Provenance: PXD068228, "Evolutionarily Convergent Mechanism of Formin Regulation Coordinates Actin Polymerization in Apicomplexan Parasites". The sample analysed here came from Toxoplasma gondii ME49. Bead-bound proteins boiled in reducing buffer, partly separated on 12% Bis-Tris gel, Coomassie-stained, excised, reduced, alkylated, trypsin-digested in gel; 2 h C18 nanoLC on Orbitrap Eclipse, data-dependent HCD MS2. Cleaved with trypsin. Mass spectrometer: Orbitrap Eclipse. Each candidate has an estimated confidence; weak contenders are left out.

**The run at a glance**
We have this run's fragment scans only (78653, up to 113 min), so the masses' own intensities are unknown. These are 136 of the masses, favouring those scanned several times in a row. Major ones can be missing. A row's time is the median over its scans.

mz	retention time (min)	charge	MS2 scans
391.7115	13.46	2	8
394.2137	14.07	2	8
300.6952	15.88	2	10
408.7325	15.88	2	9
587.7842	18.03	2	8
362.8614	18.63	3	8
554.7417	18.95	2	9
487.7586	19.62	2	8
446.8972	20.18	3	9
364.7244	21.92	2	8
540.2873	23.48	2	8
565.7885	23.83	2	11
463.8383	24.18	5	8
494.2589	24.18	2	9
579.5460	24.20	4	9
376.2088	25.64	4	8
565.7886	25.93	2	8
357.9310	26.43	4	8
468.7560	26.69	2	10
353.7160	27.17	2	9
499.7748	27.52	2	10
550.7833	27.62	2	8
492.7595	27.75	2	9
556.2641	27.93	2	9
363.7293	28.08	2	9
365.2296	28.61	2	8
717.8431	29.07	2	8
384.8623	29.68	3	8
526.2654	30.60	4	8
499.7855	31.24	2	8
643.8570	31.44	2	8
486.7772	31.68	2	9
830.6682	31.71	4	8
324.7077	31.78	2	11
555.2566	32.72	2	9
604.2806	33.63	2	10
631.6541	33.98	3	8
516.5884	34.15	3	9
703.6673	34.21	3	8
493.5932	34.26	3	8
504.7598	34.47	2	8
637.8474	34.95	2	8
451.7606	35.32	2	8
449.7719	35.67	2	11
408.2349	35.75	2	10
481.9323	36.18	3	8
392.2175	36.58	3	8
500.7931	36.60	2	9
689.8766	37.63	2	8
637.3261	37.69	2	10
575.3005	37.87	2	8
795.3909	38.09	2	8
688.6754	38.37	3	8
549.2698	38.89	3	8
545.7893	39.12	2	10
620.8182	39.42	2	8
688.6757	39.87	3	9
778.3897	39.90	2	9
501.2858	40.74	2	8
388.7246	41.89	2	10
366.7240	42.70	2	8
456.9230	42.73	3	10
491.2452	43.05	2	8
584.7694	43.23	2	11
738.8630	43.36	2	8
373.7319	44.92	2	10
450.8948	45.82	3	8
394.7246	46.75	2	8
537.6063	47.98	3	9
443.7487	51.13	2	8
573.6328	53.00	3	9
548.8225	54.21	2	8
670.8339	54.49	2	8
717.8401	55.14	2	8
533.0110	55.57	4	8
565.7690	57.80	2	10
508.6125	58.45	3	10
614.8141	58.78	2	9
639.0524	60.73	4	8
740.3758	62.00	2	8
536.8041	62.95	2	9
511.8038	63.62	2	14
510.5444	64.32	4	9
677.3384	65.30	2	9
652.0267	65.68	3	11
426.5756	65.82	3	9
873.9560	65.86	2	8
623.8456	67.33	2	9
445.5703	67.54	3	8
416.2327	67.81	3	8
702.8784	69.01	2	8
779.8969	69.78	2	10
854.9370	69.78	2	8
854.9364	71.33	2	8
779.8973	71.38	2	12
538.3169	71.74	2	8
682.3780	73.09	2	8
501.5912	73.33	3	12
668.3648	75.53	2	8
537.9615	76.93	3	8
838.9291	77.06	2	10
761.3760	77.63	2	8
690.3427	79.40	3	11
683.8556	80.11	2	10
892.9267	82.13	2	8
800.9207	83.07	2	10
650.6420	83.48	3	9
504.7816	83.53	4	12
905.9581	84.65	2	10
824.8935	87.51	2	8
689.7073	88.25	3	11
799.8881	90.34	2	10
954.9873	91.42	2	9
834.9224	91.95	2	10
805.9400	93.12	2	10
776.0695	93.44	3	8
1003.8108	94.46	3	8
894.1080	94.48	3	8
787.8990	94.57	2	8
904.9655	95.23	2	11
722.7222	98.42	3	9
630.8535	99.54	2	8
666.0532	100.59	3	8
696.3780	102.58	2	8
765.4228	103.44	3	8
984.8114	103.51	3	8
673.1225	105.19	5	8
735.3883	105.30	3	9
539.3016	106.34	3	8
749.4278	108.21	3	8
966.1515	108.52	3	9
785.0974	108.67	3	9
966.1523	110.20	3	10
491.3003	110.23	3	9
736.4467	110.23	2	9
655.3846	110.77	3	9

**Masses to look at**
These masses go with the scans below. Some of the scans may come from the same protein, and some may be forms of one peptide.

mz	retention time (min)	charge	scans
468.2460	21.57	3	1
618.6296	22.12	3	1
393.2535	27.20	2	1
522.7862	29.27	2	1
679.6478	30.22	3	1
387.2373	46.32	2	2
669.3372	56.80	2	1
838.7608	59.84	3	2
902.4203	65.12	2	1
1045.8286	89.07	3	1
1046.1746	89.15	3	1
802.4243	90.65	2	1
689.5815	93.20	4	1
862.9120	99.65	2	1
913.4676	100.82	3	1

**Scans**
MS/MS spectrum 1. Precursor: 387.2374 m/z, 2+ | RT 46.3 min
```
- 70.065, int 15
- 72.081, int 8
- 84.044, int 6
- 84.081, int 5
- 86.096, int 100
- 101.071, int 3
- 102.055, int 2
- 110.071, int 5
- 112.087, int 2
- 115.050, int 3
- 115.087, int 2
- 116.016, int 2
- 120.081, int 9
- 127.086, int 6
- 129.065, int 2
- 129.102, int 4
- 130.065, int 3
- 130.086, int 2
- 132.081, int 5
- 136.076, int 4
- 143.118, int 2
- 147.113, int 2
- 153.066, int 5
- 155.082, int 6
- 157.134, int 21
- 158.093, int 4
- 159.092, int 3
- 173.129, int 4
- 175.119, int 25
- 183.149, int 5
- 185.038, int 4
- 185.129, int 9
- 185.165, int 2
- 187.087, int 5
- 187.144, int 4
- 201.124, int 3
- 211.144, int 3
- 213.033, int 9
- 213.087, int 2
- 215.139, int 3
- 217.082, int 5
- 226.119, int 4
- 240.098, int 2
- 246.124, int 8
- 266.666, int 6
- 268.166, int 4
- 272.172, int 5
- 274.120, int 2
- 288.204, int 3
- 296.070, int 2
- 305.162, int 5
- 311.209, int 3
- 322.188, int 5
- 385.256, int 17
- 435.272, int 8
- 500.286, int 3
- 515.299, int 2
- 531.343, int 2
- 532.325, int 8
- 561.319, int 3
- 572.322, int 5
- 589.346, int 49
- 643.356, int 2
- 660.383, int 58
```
Rank 1: IAGPLFR (0.99)
Matched peaks: {"175.12": "y1+", "322.19": "y2+", "435.27": "y3+", "532.33": "y4+", "266.67": "y4++", "589.35": "y5+", "660.38": "y6+", "185.13": "b2+", "158.09": "y1-NH3+", "305.16": "y2-NH3+", "515.30": "y4-NH3+", "572.32": "y5-NH3+", "643.36": "y6-NH3+", "157.13": "a2+", "101.07": "int AG-CO", "127.09": "int GP-CO", "129.07": "int AG", "155.08": "int GP", "183.15": "int PL-CO", "211.14": "int PL", "226.12": "int AGP", "268.17": "int GPL", "70.07": "Imm-P", "86.10": "Imm-L/I", "112.09": "Imm-R-NH3", "120.08": "Imm-F"}

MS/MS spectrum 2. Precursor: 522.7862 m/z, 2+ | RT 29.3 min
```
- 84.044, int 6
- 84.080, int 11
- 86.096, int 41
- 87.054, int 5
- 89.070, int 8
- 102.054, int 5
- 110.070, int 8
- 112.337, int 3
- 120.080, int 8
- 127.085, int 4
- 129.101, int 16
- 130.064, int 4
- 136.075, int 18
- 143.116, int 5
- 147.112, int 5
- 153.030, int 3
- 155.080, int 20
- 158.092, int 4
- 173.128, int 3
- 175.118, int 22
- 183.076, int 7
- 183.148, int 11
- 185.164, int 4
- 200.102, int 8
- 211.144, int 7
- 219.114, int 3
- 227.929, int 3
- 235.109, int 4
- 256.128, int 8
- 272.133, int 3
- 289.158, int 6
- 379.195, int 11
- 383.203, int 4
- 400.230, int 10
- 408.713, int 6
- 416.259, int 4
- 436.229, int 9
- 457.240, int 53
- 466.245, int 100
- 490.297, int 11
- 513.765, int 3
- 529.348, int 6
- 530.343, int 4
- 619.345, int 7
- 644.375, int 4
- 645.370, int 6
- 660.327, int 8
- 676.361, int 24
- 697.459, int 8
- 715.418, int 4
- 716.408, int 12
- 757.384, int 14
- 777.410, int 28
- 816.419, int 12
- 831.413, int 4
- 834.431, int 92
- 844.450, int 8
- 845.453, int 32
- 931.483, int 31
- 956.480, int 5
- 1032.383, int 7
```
Rank 1: LPGTGETTIR (0.99)
Matched peaks: {"175.12": "y1+", "490.30": "y4+", "619.35": "y5+", "676.36": "y6+", "777.41": "y7+", "834.43": "y8+", "931.48": "y9+", "466.25": "y9++", "211.14": "b2+", "158.09": "y1-NH3+", "816.42": "y8-H2O+", "408.71": "y8-H2O++", "457.24": "y9-H2O++", "183.15": "a2+", "127.09": "int PG-CO", "155.08": "int PG", "256.13": "int PGT", "84.04": "Imm-E-H2O", "86.10": "Imm-L/I", "102.05": "Imm-E"}

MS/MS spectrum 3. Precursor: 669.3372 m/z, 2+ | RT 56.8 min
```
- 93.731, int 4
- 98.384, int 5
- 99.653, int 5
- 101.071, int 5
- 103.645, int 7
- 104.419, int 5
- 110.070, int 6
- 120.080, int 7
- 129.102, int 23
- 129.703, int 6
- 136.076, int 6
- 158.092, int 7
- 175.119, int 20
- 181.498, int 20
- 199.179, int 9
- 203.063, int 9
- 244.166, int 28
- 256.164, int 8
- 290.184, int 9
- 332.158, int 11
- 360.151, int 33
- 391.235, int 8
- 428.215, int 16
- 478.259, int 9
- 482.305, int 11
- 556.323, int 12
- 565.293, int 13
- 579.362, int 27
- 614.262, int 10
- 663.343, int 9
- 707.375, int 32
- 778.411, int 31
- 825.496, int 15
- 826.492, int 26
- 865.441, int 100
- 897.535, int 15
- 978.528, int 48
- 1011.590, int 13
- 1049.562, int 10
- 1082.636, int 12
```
Rank 1: SSNALSAAASSFPK (0.99)
Matched peaks: {"244.17": "y2+", "391.24": "y3+", "565.29": "y5+", "707.38": "y7+", "778.41": "y8+", "865.44": "y9+", "978.53": "y10+", "1049.56": "y11+", "360.15": "b4+", "129.10": "y1-H2O+", "332.16": "a4+", "120.08": "Imm-F"}

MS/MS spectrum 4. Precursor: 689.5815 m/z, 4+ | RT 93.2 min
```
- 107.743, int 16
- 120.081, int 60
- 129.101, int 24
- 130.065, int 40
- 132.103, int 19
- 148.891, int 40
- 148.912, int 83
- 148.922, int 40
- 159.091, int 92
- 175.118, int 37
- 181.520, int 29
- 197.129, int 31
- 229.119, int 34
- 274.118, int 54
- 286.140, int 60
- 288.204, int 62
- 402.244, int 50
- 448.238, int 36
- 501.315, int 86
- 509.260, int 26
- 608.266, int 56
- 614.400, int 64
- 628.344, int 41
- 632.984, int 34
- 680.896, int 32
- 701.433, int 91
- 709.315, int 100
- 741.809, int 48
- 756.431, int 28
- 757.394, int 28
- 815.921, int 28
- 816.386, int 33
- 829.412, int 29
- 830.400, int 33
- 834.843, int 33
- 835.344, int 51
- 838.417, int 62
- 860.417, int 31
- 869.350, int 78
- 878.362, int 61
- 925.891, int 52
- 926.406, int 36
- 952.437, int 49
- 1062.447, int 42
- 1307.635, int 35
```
Rank 1: EGGSEEREEAAHEAADSLWSLVLNR (0.90)
Matched peaks: {"175.12": "y1+", "402.24": "y3+", "501.32": "y4+", "614.40": "y5+", "701.43": "y6+", "741.81": "b14++", "834.84": "b16++", "878.36": "b17++", "628.34": "y11-H2O++", "869.35": "b17-H2O++", "925.89": "b18-H2O++", "1062.45": "b20-H2O++", "159.09": "Imm-W", "835.34": "b16++ iso1"}
Probable co-eluting peptide: LTTPTYGDLNHLVSAAM(+15.99)SGVTC(+57.02)C(+57.02)LR, charge 4, m/z 689.08; its peaks: y2+ 288.20, y3+ 448.24, y4+ 608.27, y5+ 709.32, y8+ 952.44

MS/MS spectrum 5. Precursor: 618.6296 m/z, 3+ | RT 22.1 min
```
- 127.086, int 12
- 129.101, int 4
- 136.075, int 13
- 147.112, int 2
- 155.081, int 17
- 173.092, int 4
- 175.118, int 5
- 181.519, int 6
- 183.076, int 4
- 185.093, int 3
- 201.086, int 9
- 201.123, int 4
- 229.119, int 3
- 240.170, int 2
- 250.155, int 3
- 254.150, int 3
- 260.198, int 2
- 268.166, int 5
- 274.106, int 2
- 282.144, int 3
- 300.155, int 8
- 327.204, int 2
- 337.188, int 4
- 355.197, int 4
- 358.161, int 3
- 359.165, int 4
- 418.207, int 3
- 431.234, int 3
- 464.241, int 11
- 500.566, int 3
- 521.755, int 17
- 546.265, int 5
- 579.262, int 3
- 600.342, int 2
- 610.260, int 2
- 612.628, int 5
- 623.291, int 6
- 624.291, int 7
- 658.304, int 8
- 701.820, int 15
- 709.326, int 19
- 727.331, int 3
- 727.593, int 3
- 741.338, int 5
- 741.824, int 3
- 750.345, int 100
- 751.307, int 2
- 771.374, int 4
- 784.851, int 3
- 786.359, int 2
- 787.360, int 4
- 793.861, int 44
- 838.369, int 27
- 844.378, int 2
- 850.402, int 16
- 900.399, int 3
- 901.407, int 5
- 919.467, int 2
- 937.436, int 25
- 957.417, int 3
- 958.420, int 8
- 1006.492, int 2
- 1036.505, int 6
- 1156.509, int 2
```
Rank 1: GPLSPSSADDRPNEGAAGR (0.99)
Matched peaks: {"175.12": "y1+", "431.23": "y5+", "771.37": "y8+", "464.24": "y9++", "521.76": "y10++", "579.26": "y11++", "658.30": "y13++", "701.82": "y14++", "750.35": "y15++", "793.86": "y16++", "850.40": "y17++", "155.08": "b2+", "268.17": "b3+", "355.20": "b4+", "741.34": "y15-H2O++", "741.82": "y15-NH3++", "784.85": "y16-H2O++", "250.16": "b3-H2O+", "337.19": "b4-H2O+", "127.09": "a2+", "240.17": "a3+", "327.20": "a4+", "612.63": "precursor-H2O+++", "185.09": "int SP", "201.12": "int LS"}

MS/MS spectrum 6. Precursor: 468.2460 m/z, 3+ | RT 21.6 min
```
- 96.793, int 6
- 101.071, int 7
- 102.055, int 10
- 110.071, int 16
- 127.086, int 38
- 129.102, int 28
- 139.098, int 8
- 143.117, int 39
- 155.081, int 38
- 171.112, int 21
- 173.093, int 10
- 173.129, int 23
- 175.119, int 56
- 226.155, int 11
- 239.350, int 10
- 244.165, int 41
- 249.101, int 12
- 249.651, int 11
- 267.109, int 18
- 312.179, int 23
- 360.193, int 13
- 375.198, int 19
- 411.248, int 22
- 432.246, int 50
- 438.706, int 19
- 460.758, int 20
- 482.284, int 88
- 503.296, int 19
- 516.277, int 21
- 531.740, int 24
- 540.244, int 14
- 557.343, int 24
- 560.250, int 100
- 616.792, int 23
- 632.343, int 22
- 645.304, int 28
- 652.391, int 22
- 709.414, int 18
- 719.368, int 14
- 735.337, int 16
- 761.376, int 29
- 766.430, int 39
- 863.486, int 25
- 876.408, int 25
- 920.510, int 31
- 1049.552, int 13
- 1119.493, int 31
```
Rank 1: GPAGAEGPGGGIAVHR (0.99)
Matched peaks: {"175.12": "y1+", "312.18": "y2+", "411.25": "y3+", "482.28": "y4+", "652.39": "y6+", "709.41": "y7+", "766.43": "y8+", "863.49": "y9+", "432.25": "y9++", "920.51": "y10+", "460.76": "y10++", "1049.55": "y11+", "155.08": "b2+", "540.24": "b7+", "516.28": "y11-H2O++", "127.09": "a2+", "143.12": "int GI-CO", "171.11": "int GI", "102.06": "Imm-E", "110.07": "Imm-H"}

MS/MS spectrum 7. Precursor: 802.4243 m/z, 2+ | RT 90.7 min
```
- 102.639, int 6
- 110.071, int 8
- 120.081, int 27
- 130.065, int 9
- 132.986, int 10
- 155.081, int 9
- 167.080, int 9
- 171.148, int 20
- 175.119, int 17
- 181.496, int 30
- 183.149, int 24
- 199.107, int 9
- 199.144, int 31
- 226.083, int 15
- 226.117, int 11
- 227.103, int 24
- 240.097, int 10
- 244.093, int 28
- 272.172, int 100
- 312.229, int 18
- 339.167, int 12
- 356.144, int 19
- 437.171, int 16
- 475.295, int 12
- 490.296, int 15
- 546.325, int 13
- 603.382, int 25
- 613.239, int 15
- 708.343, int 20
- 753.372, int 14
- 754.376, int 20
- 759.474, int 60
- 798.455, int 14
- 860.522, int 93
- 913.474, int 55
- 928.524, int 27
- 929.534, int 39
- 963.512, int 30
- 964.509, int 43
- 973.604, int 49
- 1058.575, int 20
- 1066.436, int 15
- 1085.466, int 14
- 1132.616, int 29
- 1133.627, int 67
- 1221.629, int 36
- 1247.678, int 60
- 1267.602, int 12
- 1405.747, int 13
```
Rank 1: ENLNC(+57.02)LTGVLTTLR (0.99)
Matched peaks: {"175.12": "y1+", "490.30": "y4+", "603.38": "y5+", "759.47": "y7+", "860.52": "y8+", "973.60": "y9+", "1133.63": "y10+", "1247.68": "y11+", "244.09": "b2+", "226.08": "b2-H2O+", "339.17": "b3-H2O+", "613.24": "b5-H2O+"}

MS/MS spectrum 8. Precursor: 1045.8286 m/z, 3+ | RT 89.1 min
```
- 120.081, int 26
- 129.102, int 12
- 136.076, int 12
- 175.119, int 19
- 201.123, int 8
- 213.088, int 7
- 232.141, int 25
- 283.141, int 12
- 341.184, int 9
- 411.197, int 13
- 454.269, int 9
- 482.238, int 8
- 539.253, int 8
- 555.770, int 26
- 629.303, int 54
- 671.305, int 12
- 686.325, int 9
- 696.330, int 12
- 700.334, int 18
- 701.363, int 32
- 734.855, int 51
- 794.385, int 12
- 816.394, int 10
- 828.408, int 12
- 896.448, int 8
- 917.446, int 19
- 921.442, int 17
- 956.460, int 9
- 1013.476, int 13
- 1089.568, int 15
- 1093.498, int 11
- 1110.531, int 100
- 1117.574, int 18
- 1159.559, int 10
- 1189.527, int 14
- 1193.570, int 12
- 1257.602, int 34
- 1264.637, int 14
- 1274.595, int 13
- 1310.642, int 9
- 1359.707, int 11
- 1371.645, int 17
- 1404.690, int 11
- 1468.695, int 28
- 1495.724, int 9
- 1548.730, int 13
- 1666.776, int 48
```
Rank 1: LPGSVPSSGNLDSVNYGSFFPGQQAPQGDGR (0.90)
Matched peaks: {"175.12": "y1+", "232.14": "y2+", "629.30": "y6+", "700.33": "y7+", "828.41": "y8+", "956.46": "y9+", "1013.48": "y10+", "1110.53": "y11+", "555.77": "y11++", "1257.60": "y12+", "1404.69": "y13+", "1548.73": "y15+", "454.27": "b5+", "896.45": "b10+", "1310.64": "b14+", "1093.50": "y11-NH3+", "1193.57": "b13-H2O+", "283.14": "int PGQ", "341.18": "int PGSV", "411.20": "int PGQQ", "482.24": "int PGQQA", "120.08": "Imm-F", "136.08": "Imm-Y"}

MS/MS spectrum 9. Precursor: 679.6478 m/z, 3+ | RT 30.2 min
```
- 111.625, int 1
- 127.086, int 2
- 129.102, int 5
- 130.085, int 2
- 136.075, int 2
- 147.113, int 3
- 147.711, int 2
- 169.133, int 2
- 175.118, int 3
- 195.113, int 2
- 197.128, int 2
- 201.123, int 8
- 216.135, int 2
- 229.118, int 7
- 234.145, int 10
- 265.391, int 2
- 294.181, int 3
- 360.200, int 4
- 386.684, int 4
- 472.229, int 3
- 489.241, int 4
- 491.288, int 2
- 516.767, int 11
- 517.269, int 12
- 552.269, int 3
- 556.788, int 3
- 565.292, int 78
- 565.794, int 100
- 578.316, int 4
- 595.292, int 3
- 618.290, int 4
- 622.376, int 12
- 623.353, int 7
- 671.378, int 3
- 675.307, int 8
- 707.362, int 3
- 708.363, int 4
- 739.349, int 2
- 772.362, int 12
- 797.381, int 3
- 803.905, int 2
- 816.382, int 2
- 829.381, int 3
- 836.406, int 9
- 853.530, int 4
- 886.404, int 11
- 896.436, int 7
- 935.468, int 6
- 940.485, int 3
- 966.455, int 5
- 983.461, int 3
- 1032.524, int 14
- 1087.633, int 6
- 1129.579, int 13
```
Rank 1: GLTGHELEEGQGGPGEEGAGR (0.90)
Matched peaks: {"175.12": "y1+", "360.20": "y4+", "489.24": "y5+", "618.29": "y6+", "675.31": "y7+", "772.36": "y8+", "386.68": "y8++", "829.38": "y9+", "886.40": "y10+", "595.29": "b6+", "708.36": "b7+", "966.46": "b9+"}
Probable co-eluting peptide: VEPPVEESTGVSK, charge 2, m/z 679.35; its peaks: y1+ 147.11, b2+ 229.12, y2+ 234.15, y6+ 578.32, y7+ 707.36, y8+ 836.41, y9+ 935.47, y10+ 1032.52, y11+ 1129.58

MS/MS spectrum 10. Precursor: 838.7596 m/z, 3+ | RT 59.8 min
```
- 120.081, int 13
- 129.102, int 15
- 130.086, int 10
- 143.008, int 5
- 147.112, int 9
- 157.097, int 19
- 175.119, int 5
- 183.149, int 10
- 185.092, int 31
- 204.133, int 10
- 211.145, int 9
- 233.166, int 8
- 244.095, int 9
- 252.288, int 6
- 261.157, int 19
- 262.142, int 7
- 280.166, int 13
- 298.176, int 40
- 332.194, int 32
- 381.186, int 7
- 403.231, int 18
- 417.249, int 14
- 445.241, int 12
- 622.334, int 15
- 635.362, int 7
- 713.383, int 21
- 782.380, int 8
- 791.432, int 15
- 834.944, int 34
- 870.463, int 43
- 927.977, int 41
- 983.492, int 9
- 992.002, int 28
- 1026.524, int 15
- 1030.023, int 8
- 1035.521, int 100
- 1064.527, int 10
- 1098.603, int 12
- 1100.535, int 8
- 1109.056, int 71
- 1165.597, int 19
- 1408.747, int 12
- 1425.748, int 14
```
Rank 1: SPLFSQDASGVGGGRPSGVGGQLAAGGK (0.99)
Matched peaks: {"147.11": "y1+", "204.13": "y2+", "261.16": "y3+", "332.19": "y4+", "403.23": "y5+", "1098.60": "y13+", "1425.75": "y17+", "713.38": "y17++", "791.43": "y19++", "834.94": "y20++", "870.46": "y21++", "927.98": "y22++", "992.00": "y23++", "1035.52": "y24++", "1109.06": "y25++", "1165.60": "y26++", "185.09": "b2+", "298.18": "b3+", "445.24": "b4+", "129.10": "y1-H2O+", "130.09": "y1-NH3+", "1408.75": "y17-NH3+", "983.49": "y23-NH3++", "1026.52": "y24-H2O++", "1100.54": "y25-NH3++", "280.17": "b3-H2O+", "157.10": "a2+", "417.25": "a4+", "183.15": "int PL-CO", "211.15": "int PL", "244.10": "int QD", "120.08": "Imm-F"}

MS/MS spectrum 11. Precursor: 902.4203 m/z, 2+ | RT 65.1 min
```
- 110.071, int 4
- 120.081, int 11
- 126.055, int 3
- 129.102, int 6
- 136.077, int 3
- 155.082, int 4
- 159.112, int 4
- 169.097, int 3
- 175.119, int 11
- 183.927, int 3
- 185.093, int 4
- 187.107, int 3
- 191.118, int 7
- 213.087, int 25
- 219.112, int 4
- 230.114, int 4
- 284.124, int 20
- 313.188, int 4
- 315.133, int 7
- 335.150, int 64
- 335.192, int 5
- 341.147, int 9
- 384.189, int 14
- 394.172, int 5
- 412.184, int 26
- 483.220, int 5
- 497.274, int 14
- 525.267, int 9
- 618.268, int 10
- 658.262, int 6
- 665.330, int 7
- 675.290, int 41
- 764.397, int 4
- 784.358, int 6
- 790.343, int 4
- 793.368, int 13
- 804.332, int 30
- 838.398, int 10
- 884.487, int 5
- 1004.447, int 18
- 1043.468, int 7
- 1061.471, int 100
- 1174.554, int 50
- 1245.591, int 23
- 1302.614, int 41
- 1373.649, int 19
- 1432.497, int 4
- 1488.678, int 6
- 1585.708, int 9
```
Rank 1: FAPDAGALGTVEGPADC(+57.02)R (0.99)
Matched peaks: {"175.12": "y1+", "335.15": "y2+", "618.27": "y5+", "675.29": "y6+", "804.33": "y7+", "1004.45": "y9+", "1061.47": "y10+", "1174.55": "y11+", "1245.59": "y12+", "1302.61": "y13+", "1373.65": "y14+", "1488.68": "y15+", "793.37": "y16++", "219.11": "b2+", "658.26": "y6-NH3+", "1043.47": "y10-H2O+", "784.36": "y16-H2O++", "191.12": "a2+", "155.08": "int GP", "169.10": "int AP", "185.09": "int PD-CO", "213.09": "int PD", "284.12": "int APD", "313.19": "int AGAL", "315.13": "int DAGA", "341.15": "int PDAG", "412.18": "int PDAGA", "525.27": "int PDAGAL", "120.08": "Imm-F"}

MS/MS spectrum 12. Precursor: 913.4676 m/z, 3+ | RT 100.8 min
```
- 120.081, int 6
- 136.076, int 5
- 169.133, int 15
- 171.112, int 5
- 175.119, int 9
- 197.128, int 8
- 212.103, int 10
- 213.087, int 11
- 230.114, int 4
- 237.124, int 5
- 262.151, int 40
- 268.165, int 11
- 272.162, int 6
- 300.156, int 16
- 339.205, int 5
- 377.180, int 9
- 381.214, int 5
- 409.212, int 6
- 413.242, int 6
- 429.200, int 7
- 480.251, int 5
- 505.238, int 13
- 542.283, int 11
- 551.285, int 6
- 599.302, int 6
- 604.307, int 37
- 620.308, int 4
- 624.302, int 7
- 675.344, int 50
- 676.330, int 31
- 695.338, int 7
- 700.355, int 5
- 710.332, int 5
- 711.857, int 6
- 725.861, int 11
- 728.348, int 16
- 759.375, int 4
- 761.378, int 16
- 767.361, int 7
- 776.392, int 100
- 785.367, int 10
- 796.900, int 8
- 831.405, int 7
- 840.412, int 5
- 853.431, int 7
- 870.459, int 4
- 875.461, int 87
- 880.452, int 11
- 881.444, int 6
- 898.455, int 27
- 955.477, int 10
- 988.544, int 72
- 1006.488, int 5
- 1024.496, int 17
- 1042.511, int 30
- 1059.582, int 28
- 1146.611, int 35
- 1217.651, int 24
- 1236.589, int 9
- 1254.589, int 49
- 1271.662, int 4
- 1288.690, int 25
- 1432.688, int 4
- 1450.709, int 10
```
Rank 1: IGELEGEGLGSPDPVAASALVTAVQDSR (0.99)
Matched peaks: {"175.12": "y1+", "262.15": "y2+", "377.18": "y3+", "505.24": "y4+", "604.31": "y5+", "675.34": "y6+", "776.39": "y7+", "875.46": "y8+", "988.54": "y9+", "1059.58": "y10+", "1146.61": "y11+", "1217.65": "y12+", "1288.69": "y13+", "171.11": "b2+", "300.16": "b3+", "413.24": "b4+", "542.28": "b5+", "599.30": "b6+", "728.35": "b7+", "785.37": "b8+", "898.46": "b9+", "955.48": "b10+", "1042.51": "b11+", "1254.59": "b13+", "1450.71": "b15+", "1271.66": "y13-NH3+", "710.33": "b7-H2O+", "767.36": "b8-H2O+", "880.45": "b9-H2O+", "1024.50": "b11-H2O+", "1236.59": "b13-H2O+", "1432.69": "b15-H2O+", "272.16": "a3+", "700.36": "a7+", "870.46": "a9+", "169.13": "int PV-CO", "197.13": "int PV", "212.10": "int AAS-H2O", "213.09": "int PD", "230.11": "int AAS", "268.17": "int PVA", "339.21": "int PVAA", "409.21": "int PDPV", "429.20": "int GELE", "551.29": "int PDPVAA"}

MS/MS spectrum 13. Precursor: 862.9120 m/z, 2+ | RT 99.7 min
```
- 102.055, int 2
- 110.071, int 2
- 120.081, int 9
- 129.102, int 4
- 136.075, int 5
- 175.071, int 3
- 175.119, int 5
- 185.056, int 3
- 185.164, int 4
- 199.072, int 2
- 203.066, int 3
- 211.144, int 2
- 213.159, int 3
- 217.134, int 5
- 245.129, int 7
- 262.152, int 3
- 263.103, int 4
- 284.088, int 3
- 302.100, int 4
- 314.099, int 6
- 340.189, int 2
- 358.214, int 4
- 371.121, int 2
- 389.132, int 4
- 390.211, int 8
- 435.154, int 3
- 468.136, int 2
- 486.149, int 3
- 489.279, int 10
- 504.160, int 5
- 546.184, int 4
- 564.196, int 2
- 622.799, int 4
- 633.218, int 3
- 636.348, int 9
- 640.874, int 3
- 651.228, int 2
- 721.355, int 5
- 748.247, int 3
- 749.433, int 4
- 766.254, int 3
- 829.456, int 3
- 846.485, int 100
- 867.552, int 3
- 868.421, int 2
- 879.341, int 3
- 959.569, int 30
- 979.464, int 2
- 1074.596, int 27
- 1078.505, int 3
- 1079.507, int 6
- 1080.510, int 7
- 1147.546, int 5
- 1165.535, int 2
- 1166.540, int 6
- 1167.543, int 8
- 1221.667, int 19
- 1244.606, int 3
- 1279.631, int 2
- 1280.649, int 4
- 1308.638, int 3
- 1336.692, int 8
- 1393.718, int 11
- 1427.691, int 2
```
Rank 1: DSEGDFDLPLFVQSR (0.99)
Matched peaks: {"175.12": "y1+", "262.15": "y2+", "390.21": "y3+", "489.28": "y4+", "636.35": "y5+", "749.43": "y6+", "846.49": "y7+", "959.57": "y8+", "1074.60": "y9+", "1221.67": "y10+", "1336.69": "y11+", "1393.72": "y12+", "203.07": "b2+", "389.13": "b4+", "504.16": "b5+", "651.23": "b6+", "766.25": "b7+", "879.34": "b8+", "245.13": "y2-NH3+", "829.46": "y7-NH3+", "185.06": "b2-H2O+", "314.10": "b3-H2O+", "371.12": "b4-H2O+", "486.15": "b5-H2O+", "633.22": "b6-H2O+", "748.25": "b7-H2O+", "175.07": "a2+", "211.14": "int LP", "263.10": "int DF", "284.09": "int EGD-H2O", "302.10": "int EGD", "358.21": "int PLF", "435.15": "int GDFD", "102.06": "Imm-E", "120.08": "Imm-F"}

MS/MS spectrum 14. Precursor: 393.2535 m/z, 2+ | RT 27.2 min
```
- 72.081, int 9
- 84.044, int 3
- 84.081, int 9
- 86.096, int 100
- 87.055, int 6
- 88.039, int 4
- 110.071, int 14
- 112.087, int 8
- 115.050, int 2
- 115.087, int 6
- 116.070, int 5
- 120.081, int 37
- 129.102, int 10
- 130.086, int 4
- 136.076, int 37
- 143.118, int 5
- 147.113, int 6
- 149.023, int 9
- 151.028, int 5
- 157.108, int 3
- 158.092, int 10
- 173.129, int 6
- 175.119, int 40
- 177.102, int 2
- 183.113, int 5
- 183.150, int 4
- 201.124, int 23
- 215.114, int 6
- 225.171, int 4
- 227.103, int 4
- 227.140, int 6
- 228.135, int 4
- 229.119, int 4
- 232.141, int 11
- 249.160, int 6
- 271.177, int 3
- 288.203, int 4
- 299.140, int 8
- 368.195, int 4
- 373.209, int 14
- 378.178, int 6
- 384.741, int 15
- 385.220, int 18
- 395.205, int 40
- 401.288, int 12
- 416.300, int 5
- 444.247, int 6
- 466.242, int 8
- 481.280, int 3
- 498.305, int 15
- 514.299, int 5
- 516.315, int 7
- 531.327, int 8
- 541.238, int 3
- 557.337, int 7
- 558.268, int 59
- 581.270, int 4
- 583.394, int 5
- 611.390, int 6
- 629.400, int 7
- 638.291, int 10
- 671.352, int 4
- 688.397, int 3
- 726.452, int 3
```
Rank 1: KNAALIR (0.60)
Matched peaks: {"175.12": "y1+", "288.20": "y2+", "401.29": "y3+", "385.22": "b4+", "498.31": "b5+", "611.39": "b6+", "157.11": "y1-H2O+", "158.09": "y1-NH3+", "271.18": "y2-NH3+", "368.20": "b4-NH3+", "481.28": "b5-NH3+", "583.39": "a6+", "384.74": "precursor-NH3++", "84.08": "Imm-K-NH3", "86.10": "Imm-L/I", "87.06": "Imm-N", "112.09": "Imm-R-NH3"}

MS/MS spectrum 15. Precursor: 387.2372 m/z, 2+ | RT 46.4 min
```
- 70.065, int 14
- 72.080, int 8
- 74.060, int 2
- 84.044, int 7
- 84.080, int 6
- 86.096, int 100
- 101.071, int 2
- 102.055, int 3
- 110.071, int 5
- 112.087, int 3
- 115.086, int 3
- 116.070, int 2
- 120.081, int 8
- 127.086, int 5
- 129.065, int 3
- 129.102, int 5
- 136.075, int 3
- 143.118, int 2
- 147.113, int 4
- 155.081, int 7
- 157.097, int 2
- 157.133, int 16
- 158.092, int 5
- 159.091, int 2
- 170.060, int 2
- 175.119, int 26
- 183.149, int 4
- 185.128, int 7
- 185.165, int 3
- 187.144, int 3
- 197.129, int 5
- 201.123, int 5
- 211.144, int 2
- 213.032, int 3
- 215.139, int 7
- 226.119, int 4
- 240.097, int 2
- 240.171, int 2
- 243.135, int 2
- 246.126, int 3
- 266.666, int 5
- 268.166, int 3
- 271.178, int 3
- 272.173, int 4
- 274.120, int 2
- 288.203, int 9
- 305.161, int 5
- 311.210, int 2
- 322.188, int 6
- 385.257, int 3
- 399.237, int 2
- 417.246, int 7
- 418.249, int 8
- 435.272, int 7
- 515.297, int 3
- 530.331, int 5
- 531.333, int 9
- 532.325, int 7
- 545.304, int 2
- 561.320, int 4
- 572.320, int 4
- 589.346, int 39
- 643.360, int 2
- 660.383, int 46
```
Same precursor as scan 1 and at about the same time. Recurring here: scan 1's b2+, y1+, y2+, y3+, y4+, y4++, y5+ and y6+.
Rank 1: IAGPLFR (0.99)
Matched peaks: {"175.12": "y1+", "322.19": "y2+", "435.27": "y3+", "532.33": "y4+", "266.67": "y4++", "589.35": "y5+", "660.38": "y6+", "185.13": "b2+", "158.09": "y1-NH3+", "305.16": "y2-NH3+", "418.25": "y3-NH3+", "515.30": "y4-NH3+", "572.32": "y5-NH3+", "643.36": "y6-NH3+", "157.13": "a2+", "101.07": "int AG-CO", "127.09": "int GP-CO", "129.07": "int AG", "155.08": "int GP", "183.15": "int PL-CO", "211.14": "int PL", "226.12": "int AGP", "268.17": "int GPL", "70.07": "Imm-P", "86.10": "Imm-L/I", "112.09": "Imm-R-NH3", "120.08": "Imm-F"}

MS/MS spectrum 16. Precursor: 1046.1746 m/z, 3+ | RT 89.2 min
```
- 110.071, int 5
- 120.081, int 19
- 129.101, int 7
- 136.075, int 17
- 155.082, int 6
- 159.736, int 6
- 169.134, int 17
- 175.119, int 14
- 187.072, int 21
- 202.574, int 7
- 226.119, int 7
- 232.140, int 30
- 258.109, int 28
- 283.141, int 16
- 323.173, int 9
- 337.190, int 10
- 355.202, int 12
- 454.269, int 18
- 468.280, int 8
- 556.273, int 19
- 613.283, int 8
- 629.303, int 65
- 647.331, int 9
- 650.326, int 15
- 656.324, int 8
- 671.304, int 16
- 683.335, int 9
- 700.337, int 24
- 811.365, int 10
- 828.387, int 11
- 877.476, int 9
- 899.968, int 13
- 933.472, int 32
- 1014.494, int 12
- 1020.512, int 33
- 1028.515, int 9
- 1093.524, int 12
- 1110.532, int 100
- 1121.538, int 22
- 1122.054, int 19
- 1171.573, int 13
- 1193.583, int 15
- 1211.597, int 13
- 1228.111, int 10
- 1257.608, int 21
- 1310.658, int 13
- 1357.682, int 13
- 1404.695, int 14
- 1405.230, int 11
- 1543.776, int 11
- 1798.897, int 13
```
Rank 1: LPGSVPSSGNLDSVNYGSFFPGQQAPQGDGR picked at isotope +1 (0.85)
Matched peaks: {"175.12": "y1+", "232.14": "y2+", "629.30": "y6+", "700.34": "y7+", "828.39": "y8+", "1110.53": "y11+", "1257.61": "y12+", "355.20": "b4+", "454.27": "b5+", "1211.60": "b13+", "1310.66": "b14+", "811.37": "y8-NH3+", "1093.52": "y11-NH3+", "337.19": "b4-H2O+", "1193.58": "b13-H2O+", "155.08": "int PG", "226.12": "int PQ", "283.14": "int PGQ", "556.27": "int PSSGNL", "120.08": "Imm-F", "136.08": "Imm-Y"}

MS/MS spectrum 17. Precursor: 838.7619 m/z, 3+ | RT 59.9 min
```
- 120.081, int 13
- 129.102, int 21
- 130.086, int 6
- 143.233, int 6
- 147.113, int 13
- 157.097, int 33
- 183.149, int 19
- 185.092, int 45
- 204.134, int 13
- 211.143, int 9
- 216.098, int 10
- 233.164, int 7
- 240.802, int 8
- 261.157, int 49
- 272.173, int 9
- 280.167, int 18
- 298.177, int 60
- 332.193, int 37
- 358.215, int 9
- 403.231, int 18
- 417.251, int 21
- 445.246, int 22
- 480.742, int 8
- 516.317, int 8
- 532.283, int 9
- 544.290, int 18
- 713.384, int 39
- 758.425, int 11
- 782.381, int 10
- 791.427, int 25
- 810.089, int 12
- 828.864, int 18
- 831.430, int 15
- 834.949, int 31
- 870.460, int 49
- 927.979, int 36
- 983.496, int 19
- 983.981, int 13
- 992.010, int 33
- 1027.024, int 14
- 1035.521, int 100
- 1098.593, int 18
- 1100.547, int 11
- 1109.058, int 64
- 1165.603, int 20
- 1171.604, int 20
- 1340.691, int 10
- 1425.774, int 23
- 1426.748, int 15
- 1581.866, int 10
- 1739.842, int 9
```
The same precursor as scan 10 and at about the same time. Recurring here: scan 10's y19++, y20++, y21++, y22++, y23++, y24++, y25++ and y26++.
Rank 1: SPLFSQDASGVGGGRPSGVGGQLAAGGK (0.99)
Matched peaks: {"147.11": "y1+", "204.13": "y2+", "261.16": "y3+", "332.19": "y4+", "403.23": "y5+", "516.32": "y6+", "758.43": "y9+", "1098.59": "y13+", "1425.77": "y17+", "713.38": "y17++", "1581.87": "y19+", "791.43": "y19++", "834.95": "y20++", "870.46": "y21++", "927.98": "y22++", "992.01": "y23++", "1035.52": "y24++", "1109.06": "y25++", "1165.60": "y26++", "185.09": "b2+", "298.18": "b3+", "445.25": "b4+", "532.28": "b5+", "129.10": "y1-H2O+", "130.09": "y1-NH3+", "983.50": "y23-NH3++", "1027.02": "y24-NH3++", "1100.55": "y25-NH3++", "280.17": "b3-H2O+", "1739.84": "b19-NH3+", "157.10": "a2+", "417.25": "a4+", "183.15": "int PL-CO", "211.14": "int PL", "216.10": "int SQ", "358.22": "int PLF", "120.08": "Imm-F"}

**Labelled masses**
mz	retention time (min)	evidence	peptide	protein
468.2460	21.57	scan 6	GPAGAEGPGGGIAVHR	AP2X8
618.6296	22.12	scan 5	GPLSPSSADDRPNEGAAGR	AP2X8
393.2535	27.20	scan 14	KNAALIR (uncertain)	AP2X8, if the peptide is right
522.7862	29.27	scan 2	LPGTGETTIR	AP2X8
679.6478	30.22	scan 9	GLTGHELEEGQGGPGEEGAGR	AP2X8
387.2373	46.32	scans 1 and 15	IAGPLFR	AP2X8
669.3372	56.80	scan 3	SSNALSAAASSFPK	AP2X8
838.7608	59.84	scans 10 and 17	SPLFSQDASGVGGGRPSGVGGQLAAGGK	AP2X8
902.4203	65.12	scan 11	FAPDAGALGTVEGPADC(+57.02)R	AP2X8
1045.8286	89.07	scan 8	LPGSVPSSGNLDSVNYGSFFPGQQAPQGDGR	AP2X8
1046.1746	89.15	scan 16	LPGSVPSSGNLDSVNYGSFFPGQQAPQGDGR picked at isotope +1	AP2X8
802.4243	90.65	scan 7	ENLNC(+57.02)LTGVLTTLR	AP2X8
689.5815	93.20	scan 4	EGGSEEREEAAHEAADSLWSLVLNR	AP2X8
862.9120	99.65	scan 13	DSEGDFDLPLFVQSR	AP2X8
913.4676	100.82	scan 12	IGELEGEGLGSPDPVAASALVTAVQDSR	AP2X8

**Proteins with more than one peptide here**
- Scans 1, 2, 3, 4, 5, 6, 7, 8, 9, 10, 11, 12, 13, 15, 16 and 17: 13 peptides of AP2 domain transcription factor AP2X-8 (AP2X8, S8EVW3). These scans cover residues 28-37, 318-359, 364-378, 624-648, 1356-1374, 1414-1420, 1501-1514, 1928-1945, 2666-2681, 2863-2890, 2979-3009 and 3039-3059 of its 3817 residues. Scan 14 may belong here too.